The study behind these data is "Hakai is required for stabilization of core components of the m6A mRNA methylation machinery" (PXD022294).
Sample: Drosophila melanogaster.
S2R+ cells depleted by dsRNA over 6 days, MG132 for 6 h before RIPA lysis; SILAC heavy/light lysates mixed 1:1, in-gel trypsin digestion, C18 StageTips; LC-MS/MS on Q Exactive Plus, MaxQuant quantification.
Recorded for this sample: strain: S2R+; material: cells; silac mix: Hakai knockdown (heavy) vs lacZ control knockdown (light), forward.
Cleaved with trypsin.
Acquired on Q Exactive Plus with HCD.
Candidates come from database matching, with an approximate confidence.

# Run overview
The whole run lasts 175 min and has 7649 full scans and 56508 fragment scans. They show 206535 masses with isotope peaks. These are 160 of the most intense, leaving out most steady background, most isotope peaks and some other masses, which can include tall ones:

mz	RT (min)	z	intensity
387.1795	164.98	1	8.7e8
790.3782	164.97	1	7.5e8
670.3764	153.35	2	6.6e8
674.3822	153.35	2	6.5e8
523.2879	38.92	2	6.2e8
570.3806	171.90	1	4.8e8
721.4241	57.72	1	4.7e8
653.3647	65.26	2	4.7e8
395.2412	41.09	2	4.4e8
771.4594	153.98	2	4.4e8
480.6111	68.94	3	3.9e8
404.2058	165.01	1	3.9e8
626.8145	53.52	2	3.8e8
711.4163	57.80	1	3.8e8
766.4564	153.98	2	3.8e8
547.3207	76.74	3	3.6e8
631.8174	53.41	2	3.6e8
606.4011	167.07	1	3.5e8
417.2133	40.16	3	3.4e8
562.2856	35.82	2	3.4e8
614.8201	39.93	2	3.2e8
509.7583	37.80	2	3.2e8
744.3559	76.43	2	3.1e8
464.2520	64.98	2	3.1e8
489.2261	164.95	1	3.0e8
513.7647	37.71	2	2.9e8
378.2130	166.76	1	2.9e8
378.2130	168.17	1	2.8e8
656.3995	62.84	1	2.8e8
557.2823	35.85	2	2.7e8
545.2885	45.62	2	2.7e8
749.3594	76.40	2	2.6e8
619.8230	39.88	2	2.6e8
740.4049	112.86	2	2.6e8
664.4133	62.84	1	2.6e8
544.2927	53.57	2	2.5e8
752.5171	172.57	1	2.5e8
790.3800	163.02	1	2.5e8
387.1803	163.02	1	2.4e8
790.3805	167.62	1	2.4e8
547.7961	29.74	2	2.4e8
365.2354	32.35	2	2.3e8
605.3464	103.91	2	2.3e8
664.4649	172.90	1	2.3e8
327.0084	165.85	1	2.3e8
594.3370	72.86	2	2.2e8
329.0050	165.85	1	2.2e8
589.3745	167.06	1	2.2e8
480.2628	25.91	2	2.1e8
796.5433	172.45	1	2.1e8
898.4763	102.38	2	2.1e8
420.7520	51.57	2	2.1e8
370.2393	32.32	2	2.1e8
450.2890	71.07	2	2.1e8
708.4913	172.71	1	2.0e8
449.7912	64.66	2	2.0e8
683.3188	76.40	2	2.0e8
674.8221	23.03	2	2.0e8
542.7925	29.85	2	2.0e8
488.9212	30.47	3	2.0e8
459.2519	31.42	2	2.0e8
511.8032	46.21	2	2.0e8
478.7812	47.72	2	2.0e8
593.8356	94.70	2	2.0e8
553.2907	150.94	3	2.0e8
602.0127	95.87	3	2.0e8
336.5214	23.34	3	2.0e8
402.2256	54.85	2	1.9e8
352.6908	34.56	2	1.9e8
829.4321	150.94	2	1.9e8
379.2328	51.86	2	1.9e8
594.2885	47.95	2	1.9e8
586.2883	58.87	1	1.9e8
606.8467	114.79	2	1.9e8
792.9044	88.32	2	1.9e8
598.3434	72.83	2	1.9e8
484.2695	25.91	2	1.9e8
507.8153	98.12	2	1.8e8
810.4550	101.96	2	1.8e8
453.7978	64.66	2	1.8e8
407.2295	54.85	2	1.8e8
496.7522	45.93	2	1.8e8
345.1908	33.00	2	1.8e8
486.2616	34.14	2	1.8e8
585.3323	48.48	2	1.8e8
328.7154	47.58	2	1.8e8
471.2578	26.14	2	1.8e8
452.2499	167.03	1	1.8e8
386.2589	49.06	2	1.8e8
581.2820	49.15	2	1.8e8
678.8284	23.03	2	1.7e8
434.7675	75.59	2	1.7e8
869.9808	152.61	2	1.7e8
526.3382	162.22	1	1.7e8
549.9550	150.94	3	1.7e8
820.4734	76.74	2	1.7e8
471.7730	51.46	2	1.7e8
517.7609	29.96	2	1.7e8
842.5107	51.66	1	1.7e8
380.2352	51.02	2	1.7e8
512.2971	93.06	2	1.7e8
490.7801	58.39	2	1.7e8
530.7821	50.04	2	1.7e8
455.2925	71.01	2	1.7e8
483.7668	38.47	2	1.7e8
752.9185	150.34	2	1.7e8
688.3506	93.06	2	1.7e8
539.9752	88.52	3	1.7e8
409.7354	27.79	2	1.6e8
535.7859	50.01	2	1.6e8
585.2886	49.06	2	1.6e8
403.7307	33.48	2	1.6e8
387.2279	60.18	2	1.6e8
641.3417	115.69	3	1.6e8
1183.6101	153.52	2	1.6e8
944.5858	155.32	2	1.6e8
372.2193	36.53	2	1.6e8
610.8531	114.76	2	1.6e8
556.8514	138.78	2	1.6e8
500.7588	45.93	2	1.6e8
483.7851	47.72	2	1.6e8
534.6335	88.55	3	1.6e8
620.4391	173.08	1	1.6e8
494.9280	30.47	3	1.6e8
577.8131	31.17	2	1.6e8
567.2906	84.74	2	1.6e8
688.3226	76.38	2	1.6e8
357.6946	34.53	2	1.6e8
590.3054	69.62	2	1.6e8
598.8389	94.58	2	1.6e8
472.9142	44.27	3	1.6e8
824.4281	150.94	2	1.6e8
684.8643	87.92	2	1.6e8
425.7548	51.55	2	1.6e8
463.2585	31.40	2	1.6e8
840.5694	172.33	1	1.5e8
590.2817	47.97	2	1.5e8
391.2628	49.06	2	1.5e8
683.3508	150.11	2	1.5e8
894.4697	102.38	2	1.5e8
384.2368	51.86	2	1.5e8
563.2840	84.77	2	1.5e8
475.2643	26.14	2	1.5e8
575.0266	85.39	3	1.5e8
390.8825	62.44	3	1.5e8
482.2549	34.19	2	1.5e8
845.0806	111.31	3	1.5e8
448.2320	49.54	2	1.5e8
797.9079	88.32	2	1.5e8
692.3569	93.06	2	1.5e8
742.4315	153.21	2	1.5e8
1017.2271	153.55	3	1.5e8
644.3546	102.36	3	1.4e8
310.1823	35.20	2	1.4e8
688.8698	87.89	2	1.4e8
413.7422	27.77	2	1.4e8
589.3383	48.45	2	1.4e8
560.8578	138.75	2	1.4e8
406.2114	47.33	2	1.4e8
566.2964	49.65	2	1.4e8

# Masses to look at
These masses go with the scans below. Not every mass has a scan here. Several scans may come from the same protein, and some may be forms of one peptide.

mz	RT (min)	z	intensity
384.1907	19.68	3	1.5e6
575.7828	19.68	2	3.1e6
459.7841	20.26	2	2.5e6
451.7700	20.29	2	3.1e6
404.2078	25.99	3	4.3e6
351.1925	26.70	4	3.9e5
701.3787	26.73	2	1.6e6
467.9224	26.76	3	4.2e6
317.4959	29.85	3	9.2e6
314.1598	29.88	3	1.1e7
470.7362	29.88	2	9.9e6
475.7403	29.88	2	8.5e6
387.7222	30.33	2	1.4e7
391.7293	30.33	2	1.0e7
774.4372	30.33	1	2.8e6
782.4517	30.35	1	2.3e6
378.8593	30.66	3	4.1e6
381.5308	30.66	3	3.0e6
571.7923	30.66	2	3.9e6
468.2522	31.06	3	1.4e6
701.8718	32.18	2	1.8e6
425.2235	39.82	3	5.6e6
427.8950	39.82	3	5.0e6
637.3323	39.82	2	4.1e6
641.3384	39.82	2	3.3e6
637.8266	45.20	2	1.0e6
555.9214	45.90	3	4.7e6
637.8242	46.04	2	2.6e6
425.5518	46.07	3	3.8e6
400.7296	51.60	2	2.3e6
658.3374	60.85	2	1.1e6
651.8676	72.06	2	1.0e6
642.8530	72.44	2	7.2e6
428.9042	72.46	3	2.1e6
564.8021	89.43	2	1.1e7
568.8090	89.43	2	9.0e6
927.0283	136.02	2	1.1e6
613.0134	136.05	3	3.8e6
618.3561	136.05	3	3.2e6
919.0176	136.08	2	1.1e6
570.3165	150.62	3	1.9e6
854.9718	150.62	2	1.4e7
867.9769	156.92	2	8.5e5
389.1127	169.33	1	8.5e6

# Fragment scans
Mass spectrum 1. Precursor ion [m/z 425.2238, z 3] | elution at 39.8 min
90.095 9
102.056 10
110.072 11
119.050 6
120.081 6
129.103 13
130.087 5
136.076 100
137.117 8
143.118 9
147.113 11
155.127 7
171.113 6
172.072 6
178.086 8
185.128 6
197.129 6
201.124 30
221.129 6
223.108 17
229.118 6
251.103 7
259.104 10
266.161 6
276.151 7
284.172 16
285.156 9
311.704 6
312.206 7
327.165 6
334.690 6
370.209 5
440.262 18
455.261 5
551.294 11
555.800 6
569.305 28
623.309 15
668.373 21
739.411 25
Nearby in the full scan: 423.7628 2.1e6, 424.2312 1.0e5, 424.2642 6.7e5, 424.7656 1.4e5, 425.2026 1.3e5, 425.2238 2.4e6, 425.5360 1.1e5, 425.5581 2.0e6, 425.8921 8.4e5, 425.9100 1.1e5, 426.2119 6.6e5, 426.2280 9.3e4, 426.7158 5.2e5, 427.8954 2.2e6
Marked peaks: 147.11 y1 +K | 284.17 y2 +H | 440.26 y4 +GV | 569.31 y5 +E | 285.16 y5++ | 668.37 y6 +V | 334.69 y6++ | 739.41 y7 +A | 370.21 y7++ | 455.26 y9++ +GL | 555.80 y11++ +SN | 251.10 b2 +YS | 129.10 y1-H2O | 130.09 y1-NH3 | 266.16 y2-H2O | 551.29 y5-H2O | 276.15 y5-H2O++ | 223.11 a2 | 143.12 internal GL-CO | 171.11 internal GL | 172.07 internal NG | 185.13 internal LA | 201.12 internal VE-CO | 229.12 internal VE | 259.10 internal SNG | 102.06 immonium E | 110.07 immonium H | 136.08 immonium Y
Top hit: YSNGLAVEGVHK
Confidence in the match: very high, 99%

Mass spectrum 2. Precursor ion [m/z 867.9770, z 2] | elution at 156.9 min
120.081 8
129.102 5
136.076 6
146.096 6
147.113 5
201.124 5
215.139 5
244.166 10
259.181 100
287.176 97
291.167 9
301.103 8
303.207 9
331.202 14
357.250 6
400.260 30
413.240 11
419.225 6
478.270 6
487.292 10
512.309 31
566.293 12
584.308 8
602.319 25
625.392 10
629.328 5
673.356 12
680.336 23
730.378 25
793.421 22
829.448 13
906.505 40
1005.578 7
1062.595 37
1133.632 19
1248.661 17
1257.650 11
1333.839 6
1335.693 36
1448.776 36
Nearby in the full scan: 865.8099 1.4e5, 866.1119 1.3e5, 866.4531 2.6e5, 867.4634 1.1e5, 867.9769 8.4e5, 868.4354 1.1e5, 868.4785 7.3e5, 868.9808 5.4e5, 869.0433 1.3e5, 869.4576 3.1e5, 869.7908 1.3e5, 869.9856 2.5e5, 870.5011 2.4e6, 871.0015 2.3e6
Marked peaks: 147.11 y1 +K | 291.17 y3 +GS | 419.23 y4 +Q | 566.29 y5 +F | 680.34 y6 +N | 793.42 y7 +L | 906.51 y8 +L | 1005.58 y9 +V | 1062.60 y10 +G | 1133.63 y11 +A | 1248.66 y12 +D | 1335.69 y13 +S | 1448.78 y14 +L | 287.18 b2 +[+26.0157]-FL | 400.26 b3 +L | 487.29 b4 +S | 602.32 b5 +D | 673.36 b6 +A | 730.38 b7 +G | 829.45 b8 +V | 129.10 y1-H2O | 584.31 b5-H2O | 146.10 a1 | 259.18 a2 | 201.12 internal LS | 120.08 immonium F
Top hit: [+26.0157]-FLLSDAGVLLNFQGSK
Confidence in the match: high, 85%

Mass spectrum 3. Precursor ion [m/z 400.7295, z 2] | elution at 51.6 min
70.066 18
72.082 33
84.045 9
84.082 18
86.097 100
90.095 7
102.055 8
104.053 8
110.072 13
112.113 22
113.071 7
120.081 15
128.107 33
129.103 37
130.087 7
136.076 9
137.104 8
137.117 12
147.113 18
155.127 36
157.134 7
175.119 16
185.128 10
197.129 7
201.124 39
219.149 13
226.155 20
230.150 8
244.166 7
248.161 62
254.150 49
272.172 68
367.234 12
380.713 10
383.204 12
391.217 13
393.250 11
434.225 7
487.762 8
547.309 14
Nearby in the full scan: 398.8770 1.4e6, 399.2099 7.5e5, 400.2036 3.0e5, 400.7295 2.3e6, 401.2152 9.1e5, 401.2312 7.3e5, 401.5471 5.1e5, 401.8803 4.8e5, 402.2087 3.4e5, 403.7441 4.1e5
Marked peaks: 147.11 y1 +K | 248.16 y2 +T | 434.23 y4 +AD | 547.31 y5 +L | 254.15 b2 +[+26.0157]-IN | 367.23 b3 +L | 129.10 y1-H2O | 130.09 y1-NH3 | 230.15 y2-H2O | 112.11 a1 | 226.16 a2 | 84.08 immonium K-NH3 | 86.10 immonium L/I
Top hit: [+26.0157]-INLADTK
Confidence in the match: high, 90%

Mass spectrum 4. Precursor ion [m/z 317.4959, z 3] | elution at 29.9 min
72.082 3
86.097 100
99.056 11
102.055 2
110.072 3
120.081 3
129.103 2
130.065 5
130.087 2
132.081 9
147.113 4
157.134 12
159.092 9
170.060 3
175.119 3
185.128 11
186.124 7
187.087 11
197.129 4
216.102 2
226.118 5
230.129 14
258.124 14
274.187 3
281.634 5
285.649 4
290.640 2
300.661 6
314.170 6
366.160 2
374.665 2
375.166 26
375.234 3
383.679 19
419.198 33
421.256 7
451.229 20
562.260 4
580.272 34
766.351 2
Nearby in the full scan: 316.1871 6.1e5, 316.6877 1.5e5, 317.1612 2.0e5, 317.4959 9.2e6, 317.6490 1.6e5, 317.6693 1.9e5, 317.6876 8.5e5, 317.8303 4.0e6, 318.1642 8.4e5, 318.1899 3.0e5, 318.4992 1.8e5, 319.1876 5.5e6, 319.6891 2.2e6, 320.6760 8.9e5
Marked peaks: 314.17 y2 +ER[+10.0083] | 451.23 y3 +H | 226.12 y3++ | 580.27 y4 +E | 290.64 y4++ | 419.20 y6++ +AW | 185.13 b2 +LA | 766.35 b6 | 383.68 b6++ | 562.26 y4-H2O | 281.63 y4-H2O++ | 375.17 y5-NH3++ | 157.13 a2 | 230.13 internal AW-CO | 258.12 internal AW | 86.10 immonium L/I | 102.06 immonium E | 110.07 immonium H | 159.09 immonium W
Top hit: LAWEHER[+10.0083]
Confidence in the match: very high, 99%

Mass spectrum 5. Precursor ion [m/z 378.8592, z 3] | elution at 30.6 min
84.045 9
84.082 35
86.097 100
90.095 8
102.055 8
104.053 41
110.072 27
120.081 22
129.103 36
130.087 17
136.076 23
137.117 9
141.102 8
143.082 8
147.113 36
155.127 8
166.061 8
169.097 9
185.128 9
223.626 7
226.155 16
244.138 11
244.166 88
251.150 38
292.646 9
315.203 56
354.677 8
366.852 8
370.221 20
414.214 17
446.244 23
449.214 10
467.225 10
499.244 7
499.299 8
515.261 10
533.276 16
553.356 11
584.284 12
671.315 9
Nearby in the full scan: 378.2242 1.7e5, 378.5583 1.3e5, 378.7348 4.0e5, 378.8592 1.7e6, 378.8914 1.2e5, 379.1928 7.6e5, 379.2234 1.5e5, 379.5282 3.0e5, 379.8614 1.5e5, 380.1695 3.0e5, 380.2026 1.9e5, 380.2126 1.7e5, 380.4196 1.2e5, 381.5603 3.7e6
Marked peaks: 147.11 y1 +K | 244.17 y2 +P | 315.20 y3 +A | 446.24 y4 +M | 223.63 y4++ | 533.28 y5 +S | 251.15 b2 +LH | 414.21 b3 +Y | 515.26 b4 +T | 129.10 y1-H2O | 130.09 y1-NH3 | 226.16 y2-H2O | 584.28 b5-H2O | 292.65 b5-H2O++ | 671.32 b6-H2O | 141.10 internal AP-CO | 169.10 internal AP | 84.08 immonium K-NH3 | 86.10 immonium L/I | 104.05 immonium M | 110.07 immonium H | 136.08 immonium Y
Top hit: LHYTSSMAPK
Confidence in the match: very high, 99%

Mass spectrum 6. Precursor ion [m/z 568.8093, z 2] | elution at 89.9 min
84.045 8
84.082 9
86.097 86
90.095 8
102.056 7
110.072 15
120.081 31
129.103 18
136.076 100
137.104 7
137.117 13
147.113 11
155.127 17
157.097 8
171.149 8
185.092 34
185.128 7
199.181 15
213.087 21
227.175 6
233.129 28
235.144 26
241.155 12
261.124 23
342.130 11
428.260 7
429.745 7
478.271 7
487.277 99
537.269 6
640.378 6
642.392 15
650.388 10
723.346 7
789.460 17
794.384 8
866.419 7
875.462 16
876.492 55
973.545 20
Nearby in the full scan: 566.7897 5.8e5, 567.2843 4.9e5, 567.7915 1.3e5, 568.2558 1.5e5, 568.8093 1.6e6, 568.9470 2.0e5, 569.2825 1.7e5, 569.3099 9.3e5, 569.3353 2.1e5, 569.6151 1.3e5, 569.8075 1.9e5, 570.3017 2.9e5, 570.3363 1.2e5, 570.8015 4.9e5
Marked peaks: 155.13 y1 +K[+8.0142] | 428.26 y4 +SSV | 642.39 y6 +TL | 789.46 y7 +F | 876.49 y8 +S | 973.55 y9 +P | 487.28 y9++ | 261.12 b2 +YP | 137.12 y1-H2O | 429.75 y8-H2O++ | 478.27 y9-H2O++ | 233.13 a2 | 157.10 internal PS-CO | 185.09 internal PS | 86.10 immonium L/I | 120.08 immonium F | 136.08 immonium Y
Top hit: YPSFTLSSVK[+8.0142]
Confidence in the match: very high, 99%

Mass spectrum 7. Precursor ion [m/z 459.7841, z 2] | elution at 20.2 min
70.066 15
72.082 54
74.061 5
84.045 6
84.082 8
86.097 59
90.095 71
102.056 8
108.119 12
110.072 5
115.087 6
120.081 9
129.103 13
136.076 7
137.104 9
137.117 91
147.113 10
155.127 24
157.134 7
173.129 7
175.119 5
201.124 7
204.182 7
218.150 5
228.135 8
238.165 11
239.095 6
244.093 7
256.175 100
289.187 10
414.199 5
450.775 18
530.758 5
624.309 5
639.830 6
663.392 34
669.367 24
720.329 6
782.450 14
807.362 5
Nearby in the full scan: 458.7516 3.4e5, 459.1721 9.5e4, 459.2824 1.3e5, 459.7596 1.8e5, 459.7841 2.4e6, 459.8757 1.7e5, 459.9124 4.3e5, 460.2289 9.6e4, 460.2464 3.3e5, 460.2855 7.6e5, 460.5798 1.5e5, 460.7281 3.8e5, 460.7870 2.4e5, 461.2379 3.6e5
Marked peaks: 155.13 y1 +K[+8.0142] | 256.18 y2 +T | 669.37 y6 | 782.45 y7 +I | 663.39 b6 | 137.12 y1-H2O | 238.17 y2-H2O | 450.78 p-H2O++ | 414.20 internal NLAD | 74.06 immonium T | 86.10 immonium L/I
Top hit: K[+8.0142]INLADTK[+8.0142]
Confidence in the match: very high, 99%

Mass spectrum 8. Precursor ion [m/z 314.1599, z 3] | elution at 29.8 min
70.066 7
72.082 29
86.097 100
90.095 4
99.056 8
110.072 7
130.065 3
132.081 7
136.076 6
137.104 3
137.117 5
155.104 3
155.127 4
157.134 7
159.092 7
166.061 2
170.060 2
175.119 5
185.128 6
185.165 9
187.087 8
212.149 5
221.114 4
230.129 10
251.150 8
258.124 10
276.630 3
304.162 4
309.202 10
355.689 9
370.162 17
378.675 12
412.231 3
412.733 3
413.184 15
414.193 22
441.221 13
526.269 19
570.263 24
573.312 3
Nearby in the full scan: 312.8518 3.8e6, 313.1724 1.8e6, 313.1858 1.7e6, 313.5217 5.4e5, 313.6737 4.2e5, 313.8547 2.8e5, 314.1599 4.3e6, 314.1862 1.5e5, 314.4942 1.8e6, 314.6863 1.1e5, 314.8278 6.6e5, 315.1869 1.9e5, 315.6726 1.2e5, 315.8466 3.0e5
Against scan 4, the neutral mass is about 10.01 Da lighter. The peaks in common include that scan's b2. Moved by the same mass, divided by the ion's charge: that scan's y2 to 304.16, y3 to 441.22, y3++ to 221.11, y4 to 570.26, y6++ to 414.19.
Marked peaks: 175.12 y1 +R | 304.16 y2 +E | 441.22 y3 +H | 221.11 y3++ | 570.26 y4 +E | 378.68 y5++ +W | 414.19 y6++ +A | 185.13 b2 +LA | 276.63 y4-H2O++ | 370.16 y5-NH3++ | 157.13 a2 | 230.13 internal AW-CO | 258.12 internal AW | 86.10 immonium L/I | 110.07 immonium H | 159.09 immonium W
Top hit: LAWEHER
Confidence in the match: very high, 99%

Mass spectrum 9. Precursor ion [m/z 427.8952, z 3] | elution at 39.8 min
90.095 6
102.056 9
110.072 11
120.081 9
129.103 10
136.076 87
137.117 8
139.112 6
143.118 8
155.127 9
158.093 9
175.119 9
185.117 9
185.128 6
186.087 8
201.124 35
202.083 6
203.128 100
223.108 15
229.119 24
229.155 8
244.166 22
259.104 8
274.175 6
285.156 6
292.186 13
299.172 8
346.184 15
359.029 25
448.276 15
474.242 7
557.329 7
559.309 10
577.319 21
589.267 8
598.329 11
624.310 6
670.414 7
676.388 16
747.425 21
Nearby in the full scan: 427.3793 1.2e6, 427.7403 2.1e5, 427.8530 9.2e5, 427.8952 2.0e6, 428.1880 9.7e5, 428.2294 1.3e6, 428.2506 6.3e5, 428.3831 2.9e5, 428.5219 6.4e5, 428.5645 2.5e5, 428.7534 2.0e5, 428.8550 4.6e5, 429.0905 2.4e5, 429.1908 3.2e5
Compared with scan 1, this peptide measures about 8.01 Da heavier. Shifted by that mass: scan 1's y1 to 155.13, y2 to 292.19, y4 to 448.28, y5 to 577.32, y6 to 676.39.
Marked peaks: 155.13 y1 +K[+8.0142] | 292.19 y2 +H | 448.28 y4 +GV | 577.32 y5 +E | 676.39 y6 +V | 747.43 y7 +A | 137.12 y1-H2O | 274.18 y2-H2O | 559.31 y5-H2O | 589.27 b6-NH3 | 223.11 a2 | 259.10 internal SNG | 285.16 internal NGL | 102.06 immonium E | 110.07 immonium H | 136.08 immonium Y
Top hit: YSNGLAVEGVHK[+8.0142]
Confidence in the match: very high, 99%

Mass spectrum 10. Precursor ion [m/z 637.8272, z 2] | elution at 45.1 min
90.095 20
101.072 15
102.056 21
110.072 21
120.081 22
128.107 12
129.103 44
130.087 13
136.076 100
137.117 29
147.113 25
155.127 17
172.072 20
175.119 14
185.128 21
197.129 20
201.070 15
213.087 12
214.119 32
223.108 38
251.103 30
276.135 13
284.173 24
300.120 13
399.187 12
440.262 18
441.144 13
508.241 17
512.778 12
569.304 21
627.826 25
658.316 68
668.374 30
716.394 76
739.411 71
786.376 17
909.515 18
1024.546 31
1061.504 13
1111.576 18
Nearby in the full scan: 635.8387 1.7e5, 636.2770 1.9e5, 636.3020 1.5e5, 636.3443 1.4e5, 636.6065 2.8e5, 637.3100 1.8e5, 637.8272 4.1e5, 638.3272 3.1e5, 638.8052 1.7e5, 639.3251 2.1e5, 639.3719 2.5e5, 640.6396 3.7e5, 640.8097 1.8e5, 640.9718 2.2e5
Compared with scan 1, the neutral mass is about 0.99 Da heavier. Shared peaks include that scan's b2, y1, y2, y4, y5, y6 and y7.
Marked peaks: 147.11 y1 +K | 284.17 y2 +H | 440.26 y4 +GV | 569.30 y5 +E | 668.37 y6 +V | 739.41 y7 +A | 909.52 y9 +GL | 1024.55 y10 +N[+0.9840] | 512.78 y10++ | 1111.58 y11 +S | 251.10 b2 +YS | 129.10 y1-H2O | 130.09 y1-NH3 | 223.11 a2 | 185.13 internal LA | 102.06 immonium E | 110.07 immonium H | 136.08 immonium Y
Top hit: YSN[+0.9840]GLAVEGVHK
Confidence in the match: very high, 99%

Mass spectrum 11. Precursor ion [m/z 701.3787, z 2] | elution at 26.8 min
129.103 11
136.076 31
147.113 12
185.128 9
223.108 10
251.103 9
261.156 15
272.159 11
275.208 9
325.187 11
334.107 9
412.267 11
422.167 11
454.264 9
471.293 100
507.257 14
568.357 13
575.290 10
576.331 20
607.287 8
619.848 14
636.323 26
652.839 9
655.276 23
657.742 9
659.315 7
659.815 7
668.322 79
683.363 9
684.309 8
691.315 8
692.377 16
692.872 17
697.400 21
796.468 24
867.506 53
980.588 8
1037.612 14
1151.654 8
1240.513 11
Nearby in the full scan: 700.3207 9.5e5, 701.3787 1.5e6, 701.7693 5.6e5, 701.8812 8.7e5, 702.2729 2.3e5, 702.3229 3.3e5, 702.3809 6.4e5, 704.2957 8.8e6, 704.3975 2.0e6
Relative to scan 1, this peptide measures about 128.09 Da heavier. Shared peaks include scan 1's b2 and y1. Moved by the same mass: scan 1's y2 to 412.27 (y3 here), y4 to 568.36 (y5 here), y5 to 697.40 (y6 here), y6 to 796.47 (y7 here), y7 to 867.51 (y8 here).
Marked peaks: 147.11 y1 +K | 275.21 y2 +K | 412.27 y3 +H | 568.36 y5 +GV | 697.40 y6 +E | 796.47 y7 +V | 867.51 y8 +A | 980.59 y9 +L | 1037.61 y10 +G | 1151.65 y11 +N | 576.33 y11++ | 619.85 y12++ +S | 251.10 b2 +YS | 422.17 b4 +NG | 129.10 y1-H2O | 223.11 a2 | 692.38 p-H2O++ | 692.87 p-NH3++ | 185.13 internal LA | 136.08 immonium Y
Top hit: YSNGLAVEGVHKK
Confidence in the match: very high, 99%

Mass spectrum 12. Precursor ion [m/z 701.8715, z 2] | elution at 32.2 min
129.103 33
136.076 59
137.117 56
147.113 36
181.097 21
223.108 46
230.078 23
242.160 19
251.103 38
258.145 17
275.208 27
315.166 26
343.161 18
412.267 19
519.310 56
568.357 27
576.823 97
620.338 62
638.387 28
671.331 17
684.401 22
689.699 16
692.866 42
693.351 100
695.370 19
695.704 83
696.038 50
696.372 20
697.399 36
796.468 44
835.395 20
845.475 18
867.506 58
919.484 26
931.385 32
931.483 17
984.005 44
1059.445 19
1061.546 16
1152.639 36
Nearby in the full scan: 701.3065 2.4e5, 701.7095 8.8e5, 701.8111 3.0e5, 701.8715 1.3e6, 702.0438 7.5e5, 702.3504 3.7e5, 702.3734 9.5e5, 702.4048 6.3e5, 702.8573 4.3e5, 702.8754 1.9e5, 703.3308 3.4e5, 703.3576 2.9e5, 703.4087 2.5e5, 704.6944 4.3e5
Compared with scan 11, this peptide measures about 0.99 Da heavier. The peaks in common include that scan's b2, y1, y2, y3, y5, y6, y7 and y8. Moved by the same mass, divided by the ion's charge: scan 11's y11 to 1152.64, y11++ to 576.82, y12++ to 620.34.
Marked peaks: 147.11 y1 +K | 275.21 y2 +K | 412.27 y3 +H | 568.36 y5 +GV | 697.40 y6 +E | 796.47 y7 +V | 867.51 y8 +A | 519.31 y10++ +GL | 1152.64 y11 +N[+0.9840] | 576.82 y11++ | 620.34 y12++ +S | 251.10 b2 +YS | 129.10 y1-H2O | 223.11 a2 | 692.87 p-H2O++ | 693.35 p-NH3++ | 136.08 immonium Y
Top hit: YSN[+0.9840]GLAVEGVHKK
Confidence in the match: very high, 99%

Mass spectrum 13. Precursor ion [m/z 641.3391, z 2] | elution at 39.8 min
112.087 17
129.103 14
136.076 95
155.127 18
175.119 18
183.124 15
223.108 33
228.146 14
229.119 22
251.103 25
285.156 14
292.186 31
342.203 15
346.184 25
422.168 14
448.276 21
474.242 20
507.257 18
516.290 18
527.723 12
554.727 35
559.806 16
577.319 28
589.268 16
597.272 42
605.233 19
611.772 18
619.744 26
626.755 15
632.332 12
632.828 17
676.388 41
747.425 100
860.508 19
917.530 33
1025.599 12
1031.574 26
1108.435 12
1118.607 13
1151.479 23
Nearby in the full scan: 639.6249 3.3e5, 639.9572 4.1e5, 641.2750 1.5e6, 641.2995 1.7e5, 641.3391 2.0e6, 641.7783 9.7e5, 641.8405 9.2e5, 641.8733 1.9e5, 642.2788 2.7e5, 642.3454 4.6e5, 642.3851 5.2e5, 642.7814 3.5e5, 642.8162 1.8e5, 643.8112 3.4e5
Same neutral mass as scan 9, in a different charge state and at about the same time. Recurring here: that scan's y1, y2, y4, y5, y6 and y7.
Marked peaks: 155.13 y1 +K[+8.0142] | 292.19 y2 +H | 448.28 y4 +GV | 577.32 y5 +E | 676.39 y6 +V | 747.43 y7 +A | 860.51 y8 +L | 917.53 y9 +G | 1031.57 y10 +N | 516.29 y10++ | 1118.61 y11 +S | 559.81 y11++ | 251.10 b2 +YS | 422.17 b4 +NG | 589.27 b6-NH3 | 223.11 a2 | 632.33 p-H2O++ | 632.83 p-NH3++ | 229.12 internal VE | 285.16 internal NGL | 136.08 immonium Y
Top hit: YSNGLAVEGVHK[+8.0142]
Confidence in the match: very high, 99%

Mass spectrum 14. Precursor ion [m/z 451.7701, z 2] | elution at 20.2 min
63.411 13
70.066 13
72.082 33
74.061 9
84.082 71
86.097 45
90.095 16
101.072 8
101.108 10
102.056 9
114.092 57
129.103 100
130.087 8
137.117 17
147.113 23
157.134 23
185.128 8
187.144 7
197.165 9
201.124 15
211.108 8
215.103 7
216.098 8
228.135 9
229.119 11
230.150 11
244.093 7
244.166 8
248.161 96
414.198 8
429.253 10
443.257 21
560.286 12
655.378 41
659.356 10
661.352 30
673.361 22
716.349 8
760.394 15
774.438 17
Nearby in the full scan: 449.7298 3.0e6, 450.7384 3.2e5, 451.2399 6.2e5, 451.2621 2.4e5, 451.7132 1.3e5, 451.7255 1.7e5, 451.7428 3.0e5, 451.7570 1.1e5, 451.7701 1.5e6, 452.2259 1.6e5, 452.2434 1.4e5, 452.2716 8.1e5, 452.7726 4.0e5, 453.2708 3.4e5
Marked peaks: 147.11 y1 +K | 248.16 y2 +T | 661.35 y6 | 774.44 y7 +I | 655.38 b6 | 129.10 y1-H2O | 130.09 y1-NH3 | 230.15 y2-H2O | 101.11 a1 | 443.26 p-NH3++ | 414.20 internal NLAD | 74.06 immonium T | 84.08 immonium K-NH3 | 86.10 immonium L/I
Top hit: KINLADTK
Confidence in the match: very high, 99%

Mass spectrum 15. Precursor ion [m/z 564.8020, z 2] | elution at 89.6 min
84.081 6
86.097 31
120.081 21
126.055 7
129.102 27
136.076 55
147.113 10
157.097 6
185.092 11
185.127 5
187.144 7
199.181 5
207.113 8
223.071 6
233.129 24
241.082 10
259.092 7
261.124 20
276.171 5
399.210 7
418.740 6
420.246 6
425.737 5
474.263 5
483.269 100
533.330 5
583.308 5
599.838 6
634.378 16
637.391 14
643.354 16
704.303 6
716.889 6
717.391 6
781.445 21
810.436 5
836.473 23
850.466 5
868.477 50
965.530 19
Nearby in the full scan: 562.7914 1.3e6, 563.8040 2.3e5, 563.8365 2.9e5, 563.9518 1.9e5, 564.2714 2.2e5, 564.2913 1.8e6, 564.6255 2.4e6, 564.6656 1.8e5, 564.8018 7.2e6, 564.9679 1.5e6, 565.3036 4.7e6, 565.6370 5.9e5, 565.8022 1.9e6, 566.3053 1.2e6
Relative to scan 6, the neutral mass is about 8.01 Da lighter. Recurring here: scan 6's b2. Moved by the same mass: scan 6's y1 to 147.11, y4 to 420.25, y6 to 634.38, y7 to 781.45, y8 to 868.48.
Marked peaks: 147.11 y1 +K | 420.25 y4 +SSV | 533.33 y5 +L | 634.38 y6 +T | 781.45 y7 +F | 868.48 y8 +S | 965.53 y9 +P | 483.27 y9++ | 261.12 b2 +YP | 129.10 y1-H2O | 850.47 y8-H2O | 425.74 y8-H2O++ | 474.26 y9-H2O++ | 233.13 a2 | 157.10 internal PS-CO | 185.09 internal PS | 84.08 immonium K-NH3 | 86.10 immonium L/I | 120.08 immonium F | 136.08 immonium Y
Top hit: YPSFTLSSVK
Confidence in the match: very high, 99%

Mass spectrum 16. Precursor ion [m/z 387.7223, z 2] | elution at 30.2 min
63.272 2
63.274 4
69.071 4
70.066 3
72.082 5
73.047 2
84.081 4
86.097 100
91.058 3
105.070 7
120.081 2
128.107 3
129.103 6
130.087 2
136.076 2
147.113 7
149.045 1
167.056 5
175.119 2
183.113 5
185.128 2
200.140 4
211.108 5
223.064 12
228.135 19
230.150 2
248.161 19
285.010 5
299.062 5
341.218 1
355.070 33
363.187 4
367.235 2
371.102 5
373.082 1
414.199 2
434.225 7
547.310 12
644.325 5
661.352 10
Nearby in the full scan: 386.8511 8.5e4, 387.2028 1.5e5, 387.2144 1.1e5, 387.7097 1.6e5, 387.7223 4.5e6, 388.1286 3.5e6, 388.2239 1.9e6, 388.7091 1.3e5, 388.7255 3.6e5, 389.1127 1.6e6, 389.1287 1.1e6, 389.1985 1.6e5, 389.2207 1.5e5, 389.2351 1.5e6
Relative to scan 3, the neutral mass is about 26.01 Da lighter. The peaks in common include that scan's y1, y2, y4 and y5. Shifted by that mass: that scan's b2 to 228.14, b3 to 341.22.
Marked peaks: 147.11 y1 +K | 248.16 y2 +T | 363.19 y3 +D | 434.23 y4 +A | 547.31 y5 +L | 661.35 y6 +N | 228.14 b2 +IN | 341.22 b3 +L | 129.10 y1-H2O | 130.09 y1-NH3 | 230.15 y2-H2O | 644.33 y6-NH3 | 211.11 b2-NH3 | 200.14 a2 | 185.13 internal LA | 414.20 internal NLAD | 84.08 immonium K-NH3 | 86.10 immonium L/I
Top hit: INLADTK
Confidence in the match: very high, 99%

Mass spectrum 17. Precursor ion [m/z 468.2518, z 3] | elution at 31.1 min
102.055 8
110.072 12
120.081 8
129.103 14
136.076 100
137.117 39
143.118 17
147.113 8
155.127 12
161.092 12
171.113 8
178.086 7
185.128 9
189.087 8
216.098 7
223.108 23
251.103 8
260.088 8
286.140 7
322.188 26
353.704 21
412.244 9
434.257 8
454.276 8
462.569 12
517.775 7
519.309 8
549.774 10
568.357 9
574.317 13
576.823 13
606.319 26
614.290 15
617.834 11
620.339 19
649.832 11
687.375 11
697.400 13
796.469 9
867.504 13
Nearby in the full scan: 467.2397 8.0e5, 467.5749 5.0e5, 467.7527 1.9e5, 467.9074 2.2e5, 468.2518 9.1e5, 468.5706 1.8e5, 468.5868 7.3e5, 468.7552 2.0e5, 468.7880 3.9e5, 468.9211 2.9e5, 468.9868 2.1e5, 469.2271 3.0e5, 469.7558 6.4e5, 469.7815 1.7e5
Same neutral mass as scan 12, at another charge. Recurring here: scan 12's y1, y5, y6, y7, y8, y10++, y11++ and y12++.
Marked peaks: 147.11 y1 +K | 568.36 y5 | 697.40 y6 +E | 796.47 y7 +V | 867.50 y8 +A | 434.26 y8++ | 519.31 y10++ +GL | 576.82 y11++ +N[+0.9840] | 620.34 y12++ +S | 251.10 b2 +YS | 129.10 y1-H2O | 223.11 a2 | 462.57 p-NH3+++ | 143.12 internal GL-CO | 171.11 internal GL | 185.13 internal LA | 260.09 internal SN[+0.9840]G | 286.14 internal N[+0.9840]GL | 102.06 immonium E | 110.07 immonium H | 136.08 immonium Y
Top hit: YSN[+0.9840]GLAVEGVHKK
Confidence in the match: high, 90%

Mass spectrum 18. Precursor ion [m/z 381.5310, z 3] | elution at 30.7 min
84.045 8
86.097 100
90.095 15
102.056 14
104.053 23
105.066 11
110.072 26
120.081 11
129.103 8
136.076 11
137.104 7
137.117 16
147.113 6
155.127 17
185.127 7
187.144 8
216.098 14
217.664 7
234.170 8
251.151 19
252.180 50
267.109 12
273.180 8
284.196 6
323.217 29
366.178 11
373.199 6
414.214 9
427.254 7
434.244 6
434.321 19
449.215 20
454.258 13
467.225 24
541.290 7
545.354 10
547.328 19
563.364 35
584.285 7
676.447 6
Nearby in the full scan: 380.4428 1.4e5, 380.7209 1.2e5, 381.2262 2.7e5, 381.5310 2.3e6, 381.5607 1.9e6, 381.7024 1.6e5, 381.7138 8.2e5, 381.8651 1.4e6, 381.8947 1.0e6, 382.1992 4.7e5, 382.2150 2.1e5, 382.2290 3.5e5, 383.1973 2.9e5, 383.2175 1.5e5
Relative to scan 5, the neutral mass is about 8.02 Da heavier. Shared peaks include that scan's b2 and b3. Moved by the same mass: that scan's y1 to 155.13, y2 to 252.18, y3 to 323.22, y4 to 454.26, y5 to 541.29.
Marked peaks: 155.13 y1 +K[+8.0142] | 252.18 y2 +P | 323.22 y3 +A | 454.26 y4 +M | 541.29 y5 +S | 251.15 b2 +LH | 414.21 b3 +Y | 137.12 y1-H2O | 234.17 y2-H2O | 584.29 b5-H2O | 86.10 immonium L/I | 104.05 immonium M | 110.07 immonium H | 136.08 immonium Y
Top hit: LHYTSSMAPK[+8.0142]
Confidence in the match: very high, 99%

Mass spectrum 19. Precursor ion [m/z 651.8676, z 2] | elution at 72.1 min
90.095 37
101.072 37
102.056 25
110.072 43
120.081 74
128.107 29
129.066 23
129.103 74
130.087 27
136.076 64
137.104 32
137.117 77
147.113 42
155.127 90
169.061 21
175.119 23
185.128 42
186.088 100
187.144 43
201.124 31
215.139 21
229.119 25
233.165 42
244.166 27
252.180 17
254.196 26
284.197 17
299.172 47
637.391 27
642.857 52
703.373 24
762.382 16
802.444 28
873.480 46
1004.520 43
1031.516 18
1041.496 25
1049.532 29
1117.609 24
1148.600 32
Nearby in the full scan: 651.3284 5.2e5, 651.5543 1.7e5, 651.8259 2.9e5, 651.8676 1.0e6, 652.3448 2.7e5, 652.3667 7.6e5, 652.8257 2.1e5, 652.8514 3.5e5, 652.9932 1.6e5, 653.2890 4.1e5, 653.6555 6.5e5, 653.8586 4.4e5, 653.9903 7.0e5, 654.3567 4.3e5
Marked peaks: 155.13 y1 +K[+8.0142] | 254.20 y2 +V | 762.38 b6 | 1049.53 b9 +LSS | 1148.60 b10 +V | 137.12 y1-H2O | 1031.52 b9-H2O | 642.86 p-H2O++ | 120.08 immonium F | 136.08 immonium Y
Top hit: R[+10.0083]YPSFTLSSVK[+8.0142]
Confidence in the match: very low, 35%

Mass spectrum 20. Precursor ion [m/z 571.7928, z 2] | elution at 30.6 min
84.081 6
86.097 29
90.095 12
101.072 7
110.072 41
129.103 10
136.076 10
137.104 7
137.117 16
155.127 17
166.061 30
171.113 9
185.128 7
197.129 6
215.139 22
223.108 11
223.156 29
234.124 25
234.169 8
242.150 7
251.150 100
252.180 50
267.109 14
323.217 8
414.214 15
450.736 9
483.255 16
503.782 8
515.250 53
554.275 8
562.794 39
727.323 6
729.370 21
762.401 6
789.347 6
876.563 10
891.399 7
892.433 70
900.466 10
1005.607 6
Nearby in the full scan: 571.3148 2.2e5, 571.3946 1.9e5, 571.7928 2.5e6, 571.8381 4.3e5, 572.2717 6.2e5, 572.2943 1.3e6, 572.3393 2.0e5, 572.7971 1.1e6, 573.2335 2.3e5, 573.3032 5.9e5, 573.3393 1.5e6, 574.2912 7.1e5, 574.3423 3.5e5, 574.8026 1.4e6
The same neutral mass as scan 18, in a different charge state and at about the same time. Recurring here: scan 18's b2, b3, y1, y2 and y3.
Marked peaks: 155.13 y1 +K[+8.0142] | 252.18 y2 +P | 323.22 y3 +A | 729.37 y7 | 892.43 y8 +Y | 515.25 y9++ +H | 251.15 b2 +LH | 414.21 b3 +Y | 891.40 b8 | 137.12 y1-H2O | 234.17 y2-H2O | 223.16 a2 | 86.10 immonium L/I | 110.07 immonium H | 136.08 immonium Y
Top hit: LHYTSSMAPK[+8.0142]
Confidence in the match: very high, 99%

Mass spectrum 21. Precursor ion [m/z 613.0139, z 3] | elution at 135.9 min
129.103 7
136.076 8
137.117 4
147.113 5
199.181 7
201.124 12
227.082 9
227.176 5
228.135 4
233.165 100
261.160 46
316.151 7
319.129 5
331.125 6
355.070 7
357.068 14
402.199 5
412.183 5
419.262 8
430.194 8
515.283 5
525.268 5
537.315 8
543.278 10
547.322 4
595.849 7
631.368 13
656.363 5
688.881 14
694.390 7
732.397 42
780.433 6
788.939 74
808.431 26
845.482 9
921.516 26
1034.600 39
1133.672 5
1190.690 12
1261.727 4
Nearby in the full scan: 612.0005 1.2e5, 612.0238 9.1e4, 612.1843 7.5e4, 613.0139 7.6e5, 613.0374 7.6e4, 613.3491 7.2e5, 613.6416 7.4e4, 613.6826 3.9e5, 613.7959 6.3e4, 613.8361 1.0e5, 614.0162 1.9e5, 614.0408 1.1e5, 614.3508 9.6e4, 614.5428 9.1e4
Marked peaks: 147.11 y1 +K | 419.26 y4 +GSK | 547.32 y5 +Q | 694.39 y6 +F | 808.43 y7 +N | 921.52 y8 +L | 1034.60 y9 +L | 1133.67 y10 +V | 1190.69 y11 +G | 595.85 y11++ | 1261.73 y12 +A | 631.37 y12++ | 688.88 y13++ +D | 732.40 y14++ +S | 788.94 y15++ +L | 845.48 y16++ +L | 261.16 b2 +FL | 129.10 y1-H2O | 780.43 y15-NH3++ | 233.17 a2 | 199.18 internal LL-CO | 201.12 internal LS | 227.18 internal LL | 228.14 internal LN | 316.15 internal LSD | 331.13 internal SDAG
Top hit: FLLSDAGVLLNFQGSKK
Confidence in the match: very high, 99%

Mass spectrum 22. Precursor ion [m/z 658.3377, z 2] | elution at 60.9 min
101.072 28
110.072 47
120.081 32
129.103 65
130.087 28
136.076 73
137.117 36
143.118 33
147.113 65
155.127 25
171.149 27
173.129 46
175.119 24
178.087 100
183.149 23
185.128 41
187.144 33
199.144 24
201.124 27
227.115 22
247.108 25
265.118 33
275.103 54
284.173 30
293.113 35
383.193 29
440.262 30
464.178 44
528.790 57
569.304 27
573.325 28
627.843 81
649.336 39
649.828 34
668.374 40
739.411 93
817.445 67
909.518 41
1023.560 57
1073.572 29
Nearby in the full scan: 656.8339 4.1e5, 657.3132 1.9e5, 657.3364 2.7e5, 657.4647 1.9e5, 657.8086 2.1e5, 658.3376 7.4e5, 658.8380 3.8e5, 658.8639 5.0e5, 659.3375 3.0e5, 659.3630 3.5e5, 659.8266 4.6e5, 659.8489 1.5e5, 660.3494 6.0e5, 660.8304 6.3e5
Relative to scan 1, the neutral mass is about 42.01 Da heavier. Shared peaks include scan 1's y1, y2, y4, y5, y6 and y7. Moved by the same mass: scan 1's b2 to 293.11.
Marked peaks: 147.11 y1 +K | 284.17 y2 +H | 440.26 y4 +GV | 569.30 y5 +E | 668.37 y6 +V | 739.41 y7 +A | 909.52 y9 +GL | 1023.56 y10 +N | 293.11 b2 +[+42.0106]-YS | 464.18 b4 +NG | 129.10 y1-H2O | 130.09 y1-NH3 | 275.10 b2-H2O | 178.09 a1 | 265.12 a2 | 649.34 p-H2O++ | 649.83 p-NH3++ | 185.13 internal LA | 110.07 immonium H | 136.08 immonium Y
Top hit: [+42.0106]-YSNGLAVEGVHK
Confidence in the match: high, 85%

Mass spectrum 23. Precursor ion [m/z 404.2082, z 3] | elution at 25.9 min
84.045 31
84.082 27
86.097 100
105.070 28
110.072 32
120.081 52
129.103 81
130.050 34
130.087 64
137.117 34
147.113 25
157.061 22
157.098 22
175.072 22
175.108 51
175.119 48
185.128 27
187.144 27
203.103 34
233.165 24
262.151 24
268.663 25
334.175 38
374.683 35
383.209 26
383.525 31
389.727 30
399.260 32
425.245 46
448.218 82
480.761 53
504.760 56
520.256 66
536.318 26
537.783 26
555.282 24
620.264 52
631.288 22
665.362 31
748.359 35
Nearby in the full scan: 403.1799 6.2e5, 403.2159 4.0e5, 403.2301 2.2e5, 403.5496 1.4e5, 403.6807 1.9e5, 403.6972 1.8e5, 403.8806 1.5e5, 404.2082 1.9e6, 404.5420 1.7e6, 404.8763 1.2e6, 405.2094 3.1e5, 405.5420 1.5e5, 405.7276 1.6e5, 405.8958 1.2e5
Marked peaks: 175.12 y1 +R | 262.15 y2 +S | 620.26 y5 +NDE | 748.36 y6 +K | 374.68 y6++ | 448.22 y7++ +F | 504.76 y8++ +I | 555.28 y9++ +T | 203.10 b2 +TT | 175.11 a2 | 84.05 immonium E-H2O | 84.08 immonium K-NH3 | 86.10 immonium L/I | 120.08 immonium F
Top hit: TTIFKNDESR
Confidence in the match: very high, 99%

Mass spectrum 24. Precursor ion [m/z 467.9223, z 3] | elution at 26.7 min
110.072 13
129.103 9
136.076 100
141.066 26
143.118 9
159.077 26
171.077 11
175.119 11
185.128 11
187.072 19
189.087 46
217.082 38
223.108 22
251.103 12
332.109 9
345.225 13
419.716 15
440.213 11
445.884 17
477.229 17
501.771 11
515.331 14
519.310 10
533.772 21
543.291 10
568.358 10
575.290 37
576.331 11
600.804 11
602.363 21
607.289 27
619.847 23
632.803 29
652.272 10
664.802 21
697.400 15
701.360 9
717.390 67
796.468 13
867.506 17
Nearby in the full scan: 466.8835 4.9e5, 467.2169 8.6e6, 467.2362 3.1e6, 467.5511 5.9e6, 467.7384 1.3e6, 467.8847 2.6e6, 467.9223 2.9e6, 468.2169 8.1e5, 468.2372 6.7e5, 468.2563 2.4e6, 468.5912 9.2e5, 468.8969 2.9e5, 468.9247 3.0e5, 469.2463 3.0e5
Same neutral mass as scan 11, at another charge and at about the same time. Recurring here: scan 11's b2, y5, y6, y7, y8, y11++ and y12++.
Marked peaks: 568.36 y5 | 697.40 y6 +E | 796.47 y7 +V | 867.51 y8 +A | 519.31 y10++ +GL | 576.33 y11++ +N | 619.85 y12++ +S | 251.10 b2 +YS | 129.10 y1-H2O | 223.11 a2 | 110.07 immonium H | 136.08 immonium Y
Top hit: YSNGLAVEGVHKK
Confidence in the match: very high, 99%

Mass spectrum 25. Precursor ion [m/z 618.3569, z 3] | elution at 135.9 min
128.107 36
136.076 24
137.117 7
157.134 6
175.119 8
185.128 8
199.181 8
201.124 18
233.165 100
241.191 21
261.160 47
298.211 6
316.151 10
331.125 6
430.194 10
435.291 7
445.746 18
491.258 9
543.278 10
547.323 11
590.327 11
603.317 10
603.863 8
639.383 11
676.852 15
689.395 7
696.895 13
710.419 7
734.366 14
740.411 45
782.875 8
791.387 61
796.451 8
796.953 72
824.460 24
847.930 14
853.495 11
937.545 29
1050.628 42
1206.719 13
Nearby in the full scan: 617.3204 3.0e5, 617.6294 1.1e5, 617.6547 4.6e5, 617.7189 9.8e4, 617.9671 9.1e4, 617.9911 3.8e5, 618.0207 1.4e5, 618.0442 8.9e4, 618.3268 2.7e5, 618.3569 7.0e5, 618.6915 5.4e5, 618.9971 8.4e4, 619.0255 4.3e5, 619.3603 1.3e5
Compared with scan 21, the neutral mass is about 16.03 Da heavier. The peaks in common include that scan's b2. Shifted by that mass: scan 21's y4 to 435.29, y6 to 710.42, y7 to 824.46, y8 to 937.55, y9 to 1050.63.
Marked peaks: 435.29 y4 | 710.42 y6 +FQ | 824.46 y7 +N | 937.55 y8 +L | 1050.63 y9 +L | 1206.72 y11 +GV | 603.86 y11++ | 639.38 y12++ +A | 696.90 y13++ +D | 740.41 y14++ +S | 796.95 y15++ +L | 853.50 y16++ +L | 261.16 b2 +FL | 137.12 y1-H2O | 233.17 a2 | 201.12 internal LS | 316.15 internal LSD | 331.13 internal SDAG
Top hit: FLLSDAGVLLNFQGSK[+8.0142]K[+8.0142]
Confidence in the match: very high, 99%

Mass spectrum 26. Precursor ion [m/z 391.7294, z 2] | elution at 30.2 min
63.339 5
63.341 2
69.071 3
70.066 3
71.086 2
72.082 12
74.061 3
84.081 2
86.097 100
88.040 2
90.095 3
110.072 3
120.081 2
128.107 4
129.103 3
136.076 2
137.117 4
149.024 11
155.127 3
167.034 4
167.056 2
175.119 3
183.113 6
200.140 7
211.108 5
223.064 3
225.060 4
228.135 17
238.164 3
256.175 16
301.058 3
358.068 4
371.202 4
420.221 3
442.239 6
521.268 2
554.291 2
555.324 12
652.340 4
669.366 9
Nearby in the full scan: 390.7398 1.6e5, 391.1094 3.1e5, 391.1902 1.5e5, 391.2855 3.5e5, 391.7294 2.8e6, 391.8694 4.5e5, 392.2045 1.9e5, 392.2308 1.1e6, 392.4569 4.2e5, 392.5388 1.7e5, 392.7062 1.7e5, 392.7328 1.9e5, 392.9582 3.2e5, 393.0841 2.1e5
Against scan 16, this peptide measures about 8.01 Da heavier. Shared peaks include scan 16's b2. Moved by the same mass: scan 16's y1 to 155.13, y2 to 256.18, y3 to 371.20, y4 to 442.24, y5 to 555.32.
Marked peaks: 155.13 y1 +K[+8.0142] | 256.18 y2 +T | 371.20 y3 +D | 442.24 y4 +A | 555.32 y5 +L | 669.37 y6 +N | 228.14 b2 +IN | 137.12 y1-H2O | 238.16 y2-H2O | 652.34 y6-NH3 | 211.11 b2-NH3 | 200.14 a2 | 74.06 immonium T | 86.10 immonium L/I | 88.04 immonium D
Top hit: INLADTK[+8.0142]
Confidence in the match: very high, 99%

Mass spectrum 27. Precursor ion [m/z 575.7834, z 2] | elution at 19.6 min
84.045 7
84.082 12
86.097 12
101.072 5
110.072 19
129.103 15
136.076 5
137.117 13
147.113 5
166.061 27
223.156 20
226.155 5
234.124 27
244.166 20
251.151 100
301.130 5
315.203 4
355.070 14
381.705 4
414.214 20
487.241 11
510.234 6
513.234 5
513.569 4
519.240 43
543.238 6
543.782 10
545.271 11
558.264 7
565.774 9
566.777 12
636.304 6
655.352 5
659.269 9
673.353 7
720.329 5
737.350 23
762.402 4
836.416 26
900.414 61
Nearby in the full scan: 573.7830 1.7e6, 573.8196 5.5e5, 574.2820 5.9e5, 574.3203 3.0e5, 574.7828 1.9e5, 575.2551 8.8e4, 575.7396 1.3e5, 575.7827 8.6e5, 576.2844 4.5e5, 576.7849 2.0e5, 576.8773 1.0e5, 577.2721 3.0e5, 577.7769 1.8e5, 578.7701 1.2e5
Compared with scan 5, the neutral mass is about 16.00 Da heavier. The peaks in common include scan 5's b2, b3, y1, y2 and y3.
Marked peaks: 147.11 y1 +K | 244.17 y2 +P | 315.20 y3 +A | 636.30 y6 +SSM[+15.9949] | 737.35 y7 +T | 900.41 y8 +Y | 519.24 y9++ +H | 251.15 b2 +LH | 414.21 b3 +Y | 129.10 y1-H2O | 226.16 y2-H2O | 673.35 y7-CH4SO | 720.33 y7-NH3 | 836.42 y8-CH4SO | 487.24 y9-CH4SO++ | 510.23 y9-H2O++ | 223.16 a2 | 543.78 p-CH4SO++ | 566.78 p-H2O++ | 301.13 internal HY | 84.08 immonium K-NH3 | 86.10 immonium L/I | 110.07 immonium H | 136.08 immonium Y
Top hit: LHYTSSM[+15.9949]APK
Confidence in the match: very high, 99%

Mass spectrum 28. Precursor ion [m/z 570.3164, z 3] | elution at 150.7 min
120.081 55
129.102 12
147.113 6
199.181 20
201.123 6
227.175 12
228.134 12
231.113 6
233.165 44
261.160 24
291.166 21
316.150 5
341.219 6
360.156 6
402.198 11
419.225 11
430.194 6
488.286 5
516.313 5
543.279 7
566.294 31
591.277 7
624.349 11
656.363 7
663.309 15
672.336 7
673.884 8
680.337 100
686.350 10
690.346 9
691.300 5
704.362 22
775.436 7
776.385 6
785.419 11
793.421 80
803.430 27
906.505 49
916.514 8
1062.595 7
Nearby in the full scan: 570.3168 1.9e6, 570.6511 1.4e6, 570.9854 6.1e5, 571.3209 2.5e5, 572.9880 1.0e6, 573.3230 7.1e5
Relative to scan 2, the neutral mass is about 26.01 Da lighter. Shared peaks include scan 2's y1, y3, y4, y5, y6, y7, y8 and y10. Shifted by that mass: that scan's b2 to 261.16, b7 to 704.36, b8 to 803.43.
Marked peaks: 147.11 y1 +K | 291.17 y3 +GS | 419.23 y4 +Q | 566.29 y5 +F | 680.34 y6 +N | 793.42 y7 +L | 906.51 y8 +L | 1062.60 y10 +GV | 261.16 b2 +FL | 704.36 b7 | 803.43 b8 +V | 916.51 b9 +L | 129.10 y1-H2O | 402.20 y4-NH3 | 663.31 y6-NH3 | 686.35 b7-H2O | 785.42 b8-H2O | 233.17 a2 | 775.44 a8 | 199.18 internal LL-CO | 201.12 internal LS | 227.18 internal LL | 228.13 internal LN | 316.15 internal LSD | 341.22 internal LLN | 488.29 internal LLNF | 120.08 immonium F
Top hit: FLLSDAGVLLNFQGSK
Confidence in the match: very high, 99%

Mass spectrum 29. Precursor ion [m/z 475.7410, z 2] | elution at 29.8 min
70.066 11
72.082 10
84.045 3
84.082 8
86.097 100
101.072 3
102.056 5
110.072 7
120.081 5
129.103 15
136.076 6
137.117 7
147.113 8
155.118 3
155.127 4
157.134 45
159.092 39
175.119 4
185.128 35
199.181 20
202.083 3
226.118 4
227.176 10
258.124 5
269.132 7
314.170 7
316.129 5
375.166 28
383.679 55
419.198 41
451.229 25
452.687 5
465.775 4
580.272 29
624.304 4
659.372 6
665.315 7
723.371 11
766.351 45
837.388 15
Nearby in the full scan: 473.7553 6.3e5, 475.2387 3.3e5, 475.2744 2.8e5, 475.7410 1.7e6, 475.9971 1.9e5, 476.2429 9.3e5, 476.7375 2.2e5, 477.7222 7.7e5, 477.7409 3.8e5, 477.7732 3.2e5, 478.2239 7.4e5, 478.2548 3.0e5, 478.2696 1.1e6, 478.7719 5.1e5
Same neutral mass as scan 4, at another charge and at about the same time. The peaks in common include scan 4's b2, b6, b6++, y2, y3, y4 and y6++.
Marked peaks: 314.17 y2 +ER[+10.0083] | 451.23 y3 +H | 580.27 y4 +E | 837.39 y6 +AW | 419.20 y6++ | 185.13 b2 +LA | 766.35 b6 | 383.68 b6++ | 375.17 y5-NH3++ | 157.13 a2 | 258.12 internal AW | 316.13 internal WE | 84.05 immonium E-H2O | 86.10 immonium L/I | 102.06 immonium E | 110.07 immonium H | 159.09 immonium W
Top hit: LAWEHER[+10.0083]
Confidence in the match: very high, 99%

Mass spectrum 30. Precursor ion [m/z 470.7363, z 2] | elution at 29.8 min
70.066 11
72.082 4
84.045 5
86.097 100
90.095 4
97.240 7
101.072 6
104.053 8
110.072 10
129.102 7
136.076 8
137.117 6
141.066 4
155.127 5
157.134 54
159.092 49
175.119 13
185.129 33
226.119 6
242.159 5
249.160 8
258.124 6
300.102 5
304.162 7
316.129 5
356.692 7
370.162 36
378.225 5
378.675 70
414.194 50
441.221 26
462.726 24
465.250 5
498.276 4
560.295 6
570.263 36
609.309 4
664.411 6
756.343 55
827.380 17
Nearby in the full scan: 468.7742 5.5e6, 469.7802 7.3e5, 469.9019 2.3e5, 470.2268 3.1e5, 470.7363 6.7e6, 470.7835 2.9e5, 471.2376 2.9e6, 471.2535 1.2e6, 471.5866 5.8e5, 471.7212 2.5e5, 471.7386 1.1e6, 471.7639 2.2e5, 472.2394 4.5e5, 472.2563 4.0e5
The same neutral mass as scan 8, at another charge and at about the same time. Recurring here: scan 8's b2, y1, y2, y3, y4, y5++ and y6++.
Marked peaks: 175.12 y1 +R | 304.16 y2 +E | 441.22 y3 +H | 570.26 y4 +E | 756.34 y5 +W | 378.68 y5++ | 827.38 y6 +A | 414.19 y6++ | 185.13 b2 +LA | 370.16 y5-NH3++ | 157.13 a2 | 258.12 internal AW | 316.13 internal WE | 84.05 immonium E-H2O | 86.10 immonium L/I | 110.07 immonium H | 159.09 immonium W
Top hit: LAWEHER
Confidence in the match: very high, 99%

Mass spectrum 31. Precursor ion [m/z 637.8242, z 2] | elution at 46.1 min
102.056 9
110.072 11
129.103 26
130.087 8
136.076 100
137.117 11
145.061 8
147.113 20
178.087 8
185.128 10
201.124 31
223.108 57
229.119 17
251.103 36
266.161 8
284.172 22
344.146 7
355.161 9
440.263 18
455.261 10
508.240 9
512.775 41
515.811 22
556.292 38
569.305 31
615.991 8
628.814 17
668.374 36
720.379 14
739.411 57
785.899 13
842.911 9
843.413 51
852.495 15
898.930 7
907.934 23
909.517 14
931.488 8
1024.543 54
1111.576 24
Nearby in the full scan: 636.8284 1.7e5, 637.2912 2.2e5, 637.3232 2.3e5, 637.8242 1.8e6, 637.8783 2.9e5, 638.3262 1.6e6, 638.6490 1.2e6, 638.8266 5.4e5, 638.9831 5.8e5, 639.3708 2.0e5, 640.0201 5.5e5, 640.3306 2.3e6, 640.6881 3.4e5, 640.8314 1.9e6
The same precursor as scan 10. The peaks in common include scan 10's y4, y5, y6, y7, y9, y10, y10++ and y11.
Marked peaks: 147.11 y1 +K | 284.17 y2 +H | 440.26 y4 +GV | 569.31 y5 +E | 668.37 y6 +V | 739.41 y7 +A | 852.50 y8 +L | 909.52 y9 +G | 455.26 y9++ | 1024.54 y10 +N[+0.9840] | 512.78 y10++ | 1111.58 y11 +S | 556.29 y11++ | 251.10 b2 +YS | 129.10 y1-H2O | 130.09 y1-NH3 | 266.16 y2-H2O | 223.11 a2 | 628.81 p-H2O++ | 185.13 internal LA | 201.12 internal VE-CO | 229.12 internal VE | 102.06 immonium E | 110.07 immonium H | 136.08 immonium Y
Top hit: YSN[+0.9840]GLAVEGVHK
Confidence in the match: very high, 99%

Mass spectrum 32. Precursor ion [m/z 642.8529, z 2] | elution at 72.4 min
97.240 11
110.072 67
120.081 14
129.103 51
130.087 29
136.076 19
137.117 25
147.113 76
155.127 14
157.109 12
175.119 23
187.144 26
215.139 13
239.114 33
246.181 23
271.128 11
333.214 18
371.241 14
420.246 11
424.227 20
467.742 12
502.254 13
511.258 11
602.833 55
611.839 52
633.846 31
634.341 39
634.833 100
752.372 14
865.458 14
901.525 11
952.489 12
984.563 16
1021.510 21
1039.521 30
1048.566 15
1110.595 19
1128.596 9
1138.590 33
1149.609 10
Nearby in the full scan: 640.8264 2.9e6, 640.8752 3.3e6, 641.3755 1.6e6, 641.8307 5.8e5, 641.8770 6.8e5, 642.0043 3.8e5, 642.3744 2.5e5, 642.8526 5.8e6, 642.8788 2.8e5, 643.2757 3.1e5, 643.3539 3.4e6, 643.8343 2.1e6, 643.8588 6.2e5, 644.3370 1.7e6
Marked peaks: 147.11 y1 +K | 246.18 y2 +V | 333.21 y3 +S | 420.25 y4 +S | 1128.60 y10 | 752.37 b6 | 865.46 b7 +L | 952.49 b8 +S | 1039.52 b9 +S | 1138.59 b10 +V | 129.10 y1-H2O | 130.09 y1-NH3 | 424.23 b7-H2O++ | 467.74 b8-H2O++ | 1021.51 b9-H2O | 511.26 b9-H2O++ | 1110.60 a10 | 633.85 p-H2O++ | 634.34 p-NH3++ | 187.14 internal TL-CO | 215.14 internal TL | 120.08 immonium F | 136.08 immonium Y
Top hit: RYPSFTLSSVK
Confidence in the match: very high, 99%

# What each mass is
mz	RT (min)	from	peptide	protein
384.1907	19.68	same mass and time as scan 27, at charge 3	LHYTSSM[+15.9949]APK	Nicalin (Q9VKZ7)
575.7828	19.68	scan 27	LHYTSSM[+15.9949]APK	Nicalin (Q9VKZ7)
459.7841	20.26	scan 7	K[+8.0142]INLADTK[+8.0142]	Nicalin (Q9VKZ7)
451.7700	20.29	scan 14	KINLADTK	Nicalin (Q9VKZ7)
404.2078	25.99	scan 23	TTIFKNDESR	Nicalin (Q9VKZ7)
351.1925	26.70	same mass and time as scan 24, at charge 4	YSNGLAVEGVHKK	Nicalin (Q9VKZ7)
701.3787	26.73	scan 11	YSNGLAVEGVHKK	Nicalin (Q9VKZ7)
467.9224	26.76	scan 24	YSNGLAVEGVHKK	Nicalin (Q9VKZ7)
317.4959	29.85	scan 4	LAWEHER[+10.0083]	Nicalin (Q9VKZ7)
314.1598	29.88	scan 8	LAWEHER	Nicalin (Q9VKZ7)
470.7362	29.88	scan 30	LAWEHER	Nicalin (Q9VKZ7)
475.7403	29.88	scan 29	LAWEHER[+10.0083]	Nicalin (Q9VKZ7)
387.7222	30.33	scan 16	INLADTK	Nicalin (Q9VKZ7)
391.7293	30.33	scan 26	INLADTK[+8.0142]	Nicalin (Q9VKZ7)
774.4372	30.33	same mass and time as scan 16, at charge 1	INLADTK	Nicalin (Q9VKZ7)
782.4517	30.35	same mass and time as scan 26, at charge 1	INLADTK[+8.0142]	Nicalin (Q9VKZ7)
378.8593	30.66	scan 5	LHYTSSMAPK	Nicalin (Q9VKZ7)
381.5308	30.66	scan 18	LHYTSSMAPK[+8.0142]	Nicalin (Q9VKZ7)
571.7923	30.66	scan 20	LHYTSSMAPK[+8.0142]	Nicalin (Q9VKZ7)
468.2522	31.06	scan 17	YSN[+0.9840]GLAVEGVHKK	Nicalin (Q9VKZ7)
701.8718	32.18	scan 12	YSN[+0.9840]GLAVEGVHKK	Nicalin (Q9VKZ7)
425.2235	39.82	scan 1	YSNGLAVEGVHK	Nicalin (Q9VKZ7)
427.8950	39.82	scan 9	YSNGLAVEGVHK[+8.0142]	Nicalin (Q9VKZ7)
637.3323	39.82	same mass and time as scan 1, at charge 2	YSNGLAVEGVHK	Nicalin (Q9VKZ7)
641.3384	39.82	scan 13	YSNGLAVEGVHK[+8.0142]	Nicalin (Q9VKZ7)
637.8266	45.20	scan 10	YSN[+0.9840]GLAVEGVHK	Nicalin (Q9VKZ7)
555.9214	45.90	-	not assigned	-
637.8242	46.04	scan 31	YSN[+0.9840]GLAVEGVHK	Nicalin (Q9VKZ7)
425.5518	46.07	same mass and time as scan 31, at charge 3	YSN[+0.9840]GLAVEGVHK	Nicalin (Q9VKZ7)
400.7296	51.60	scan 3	[+26.0157]-INLADTK	Nicalin (Q9VKZ7)
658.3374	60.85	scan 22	[+42.0106]-YSNGLAVEGVHK	Nicalin (Q9VKZ7)
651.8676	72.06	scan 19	R[+10.0083]YPSFTLSSVK[+8.0142] (only a guess)	Nicalin (Q9VKZ7), if the peptide is right
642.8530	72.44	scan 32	RYPSFTLSSVK	Nicalin (Q9VKZ7)
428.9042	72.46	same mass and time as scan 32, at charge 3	RYPSFTLSSVK	Nicalin (Q9VKZ7)
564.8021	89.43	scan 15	YPSFTLSSVK	Nicalin (Q9VKZ7)
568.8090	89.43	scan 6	YPSFTLSSVK[+8.0142]	Nicalin (Q9VKZ7)
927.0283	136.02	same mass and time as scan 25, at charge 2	FLLSDAGVLLNFQGSK[+8.0142]K[+8.0142]	Nicalin (Q9VKZ7)
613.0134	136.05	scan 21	FLLSDAGVLLNFQGSKK	Nicalin (Q9VKZ7)
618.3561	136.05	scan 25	FLLSDAGVLLNFQGSK[+8.0142]K[+8.0142]	Nicalin (Q9VKZ7)
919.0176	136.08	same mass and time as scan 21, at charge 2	FLLSDAGVLLNFQGSKK	Nicalin (Q9VKZ7)
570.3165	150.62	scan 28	FLLSDAGVLLNFQGSK	Nicalin (Q9VKZ7)
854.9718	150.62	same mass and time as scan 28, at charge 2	FLLSDAGVLLNFQGSK	Nicalin (Q9VKZ7)
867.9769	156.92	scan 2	[+26.0157]-FLLSDAGVLLNFQGSK	Nicalin (Q9VKZ7)
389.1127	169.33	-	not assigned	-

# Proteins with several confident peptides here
- Scans 1, 2, 3, 4, 5, 6, 7, 8, 9, 10, 11, 12, 13, 14, 15, 16, 17, 18, 20, 21, 22, 23, 24, 25, 26, 27, 28, 29, 30, 31 and 32: 11 peptides of Nicalin (Q9VKZ7_DROME, Q9VKZ7). These scans cover residues 257-266, 271-287, 348-374, 379-389 and 397-406 of its 561 residues. Scan 19 may belong here too.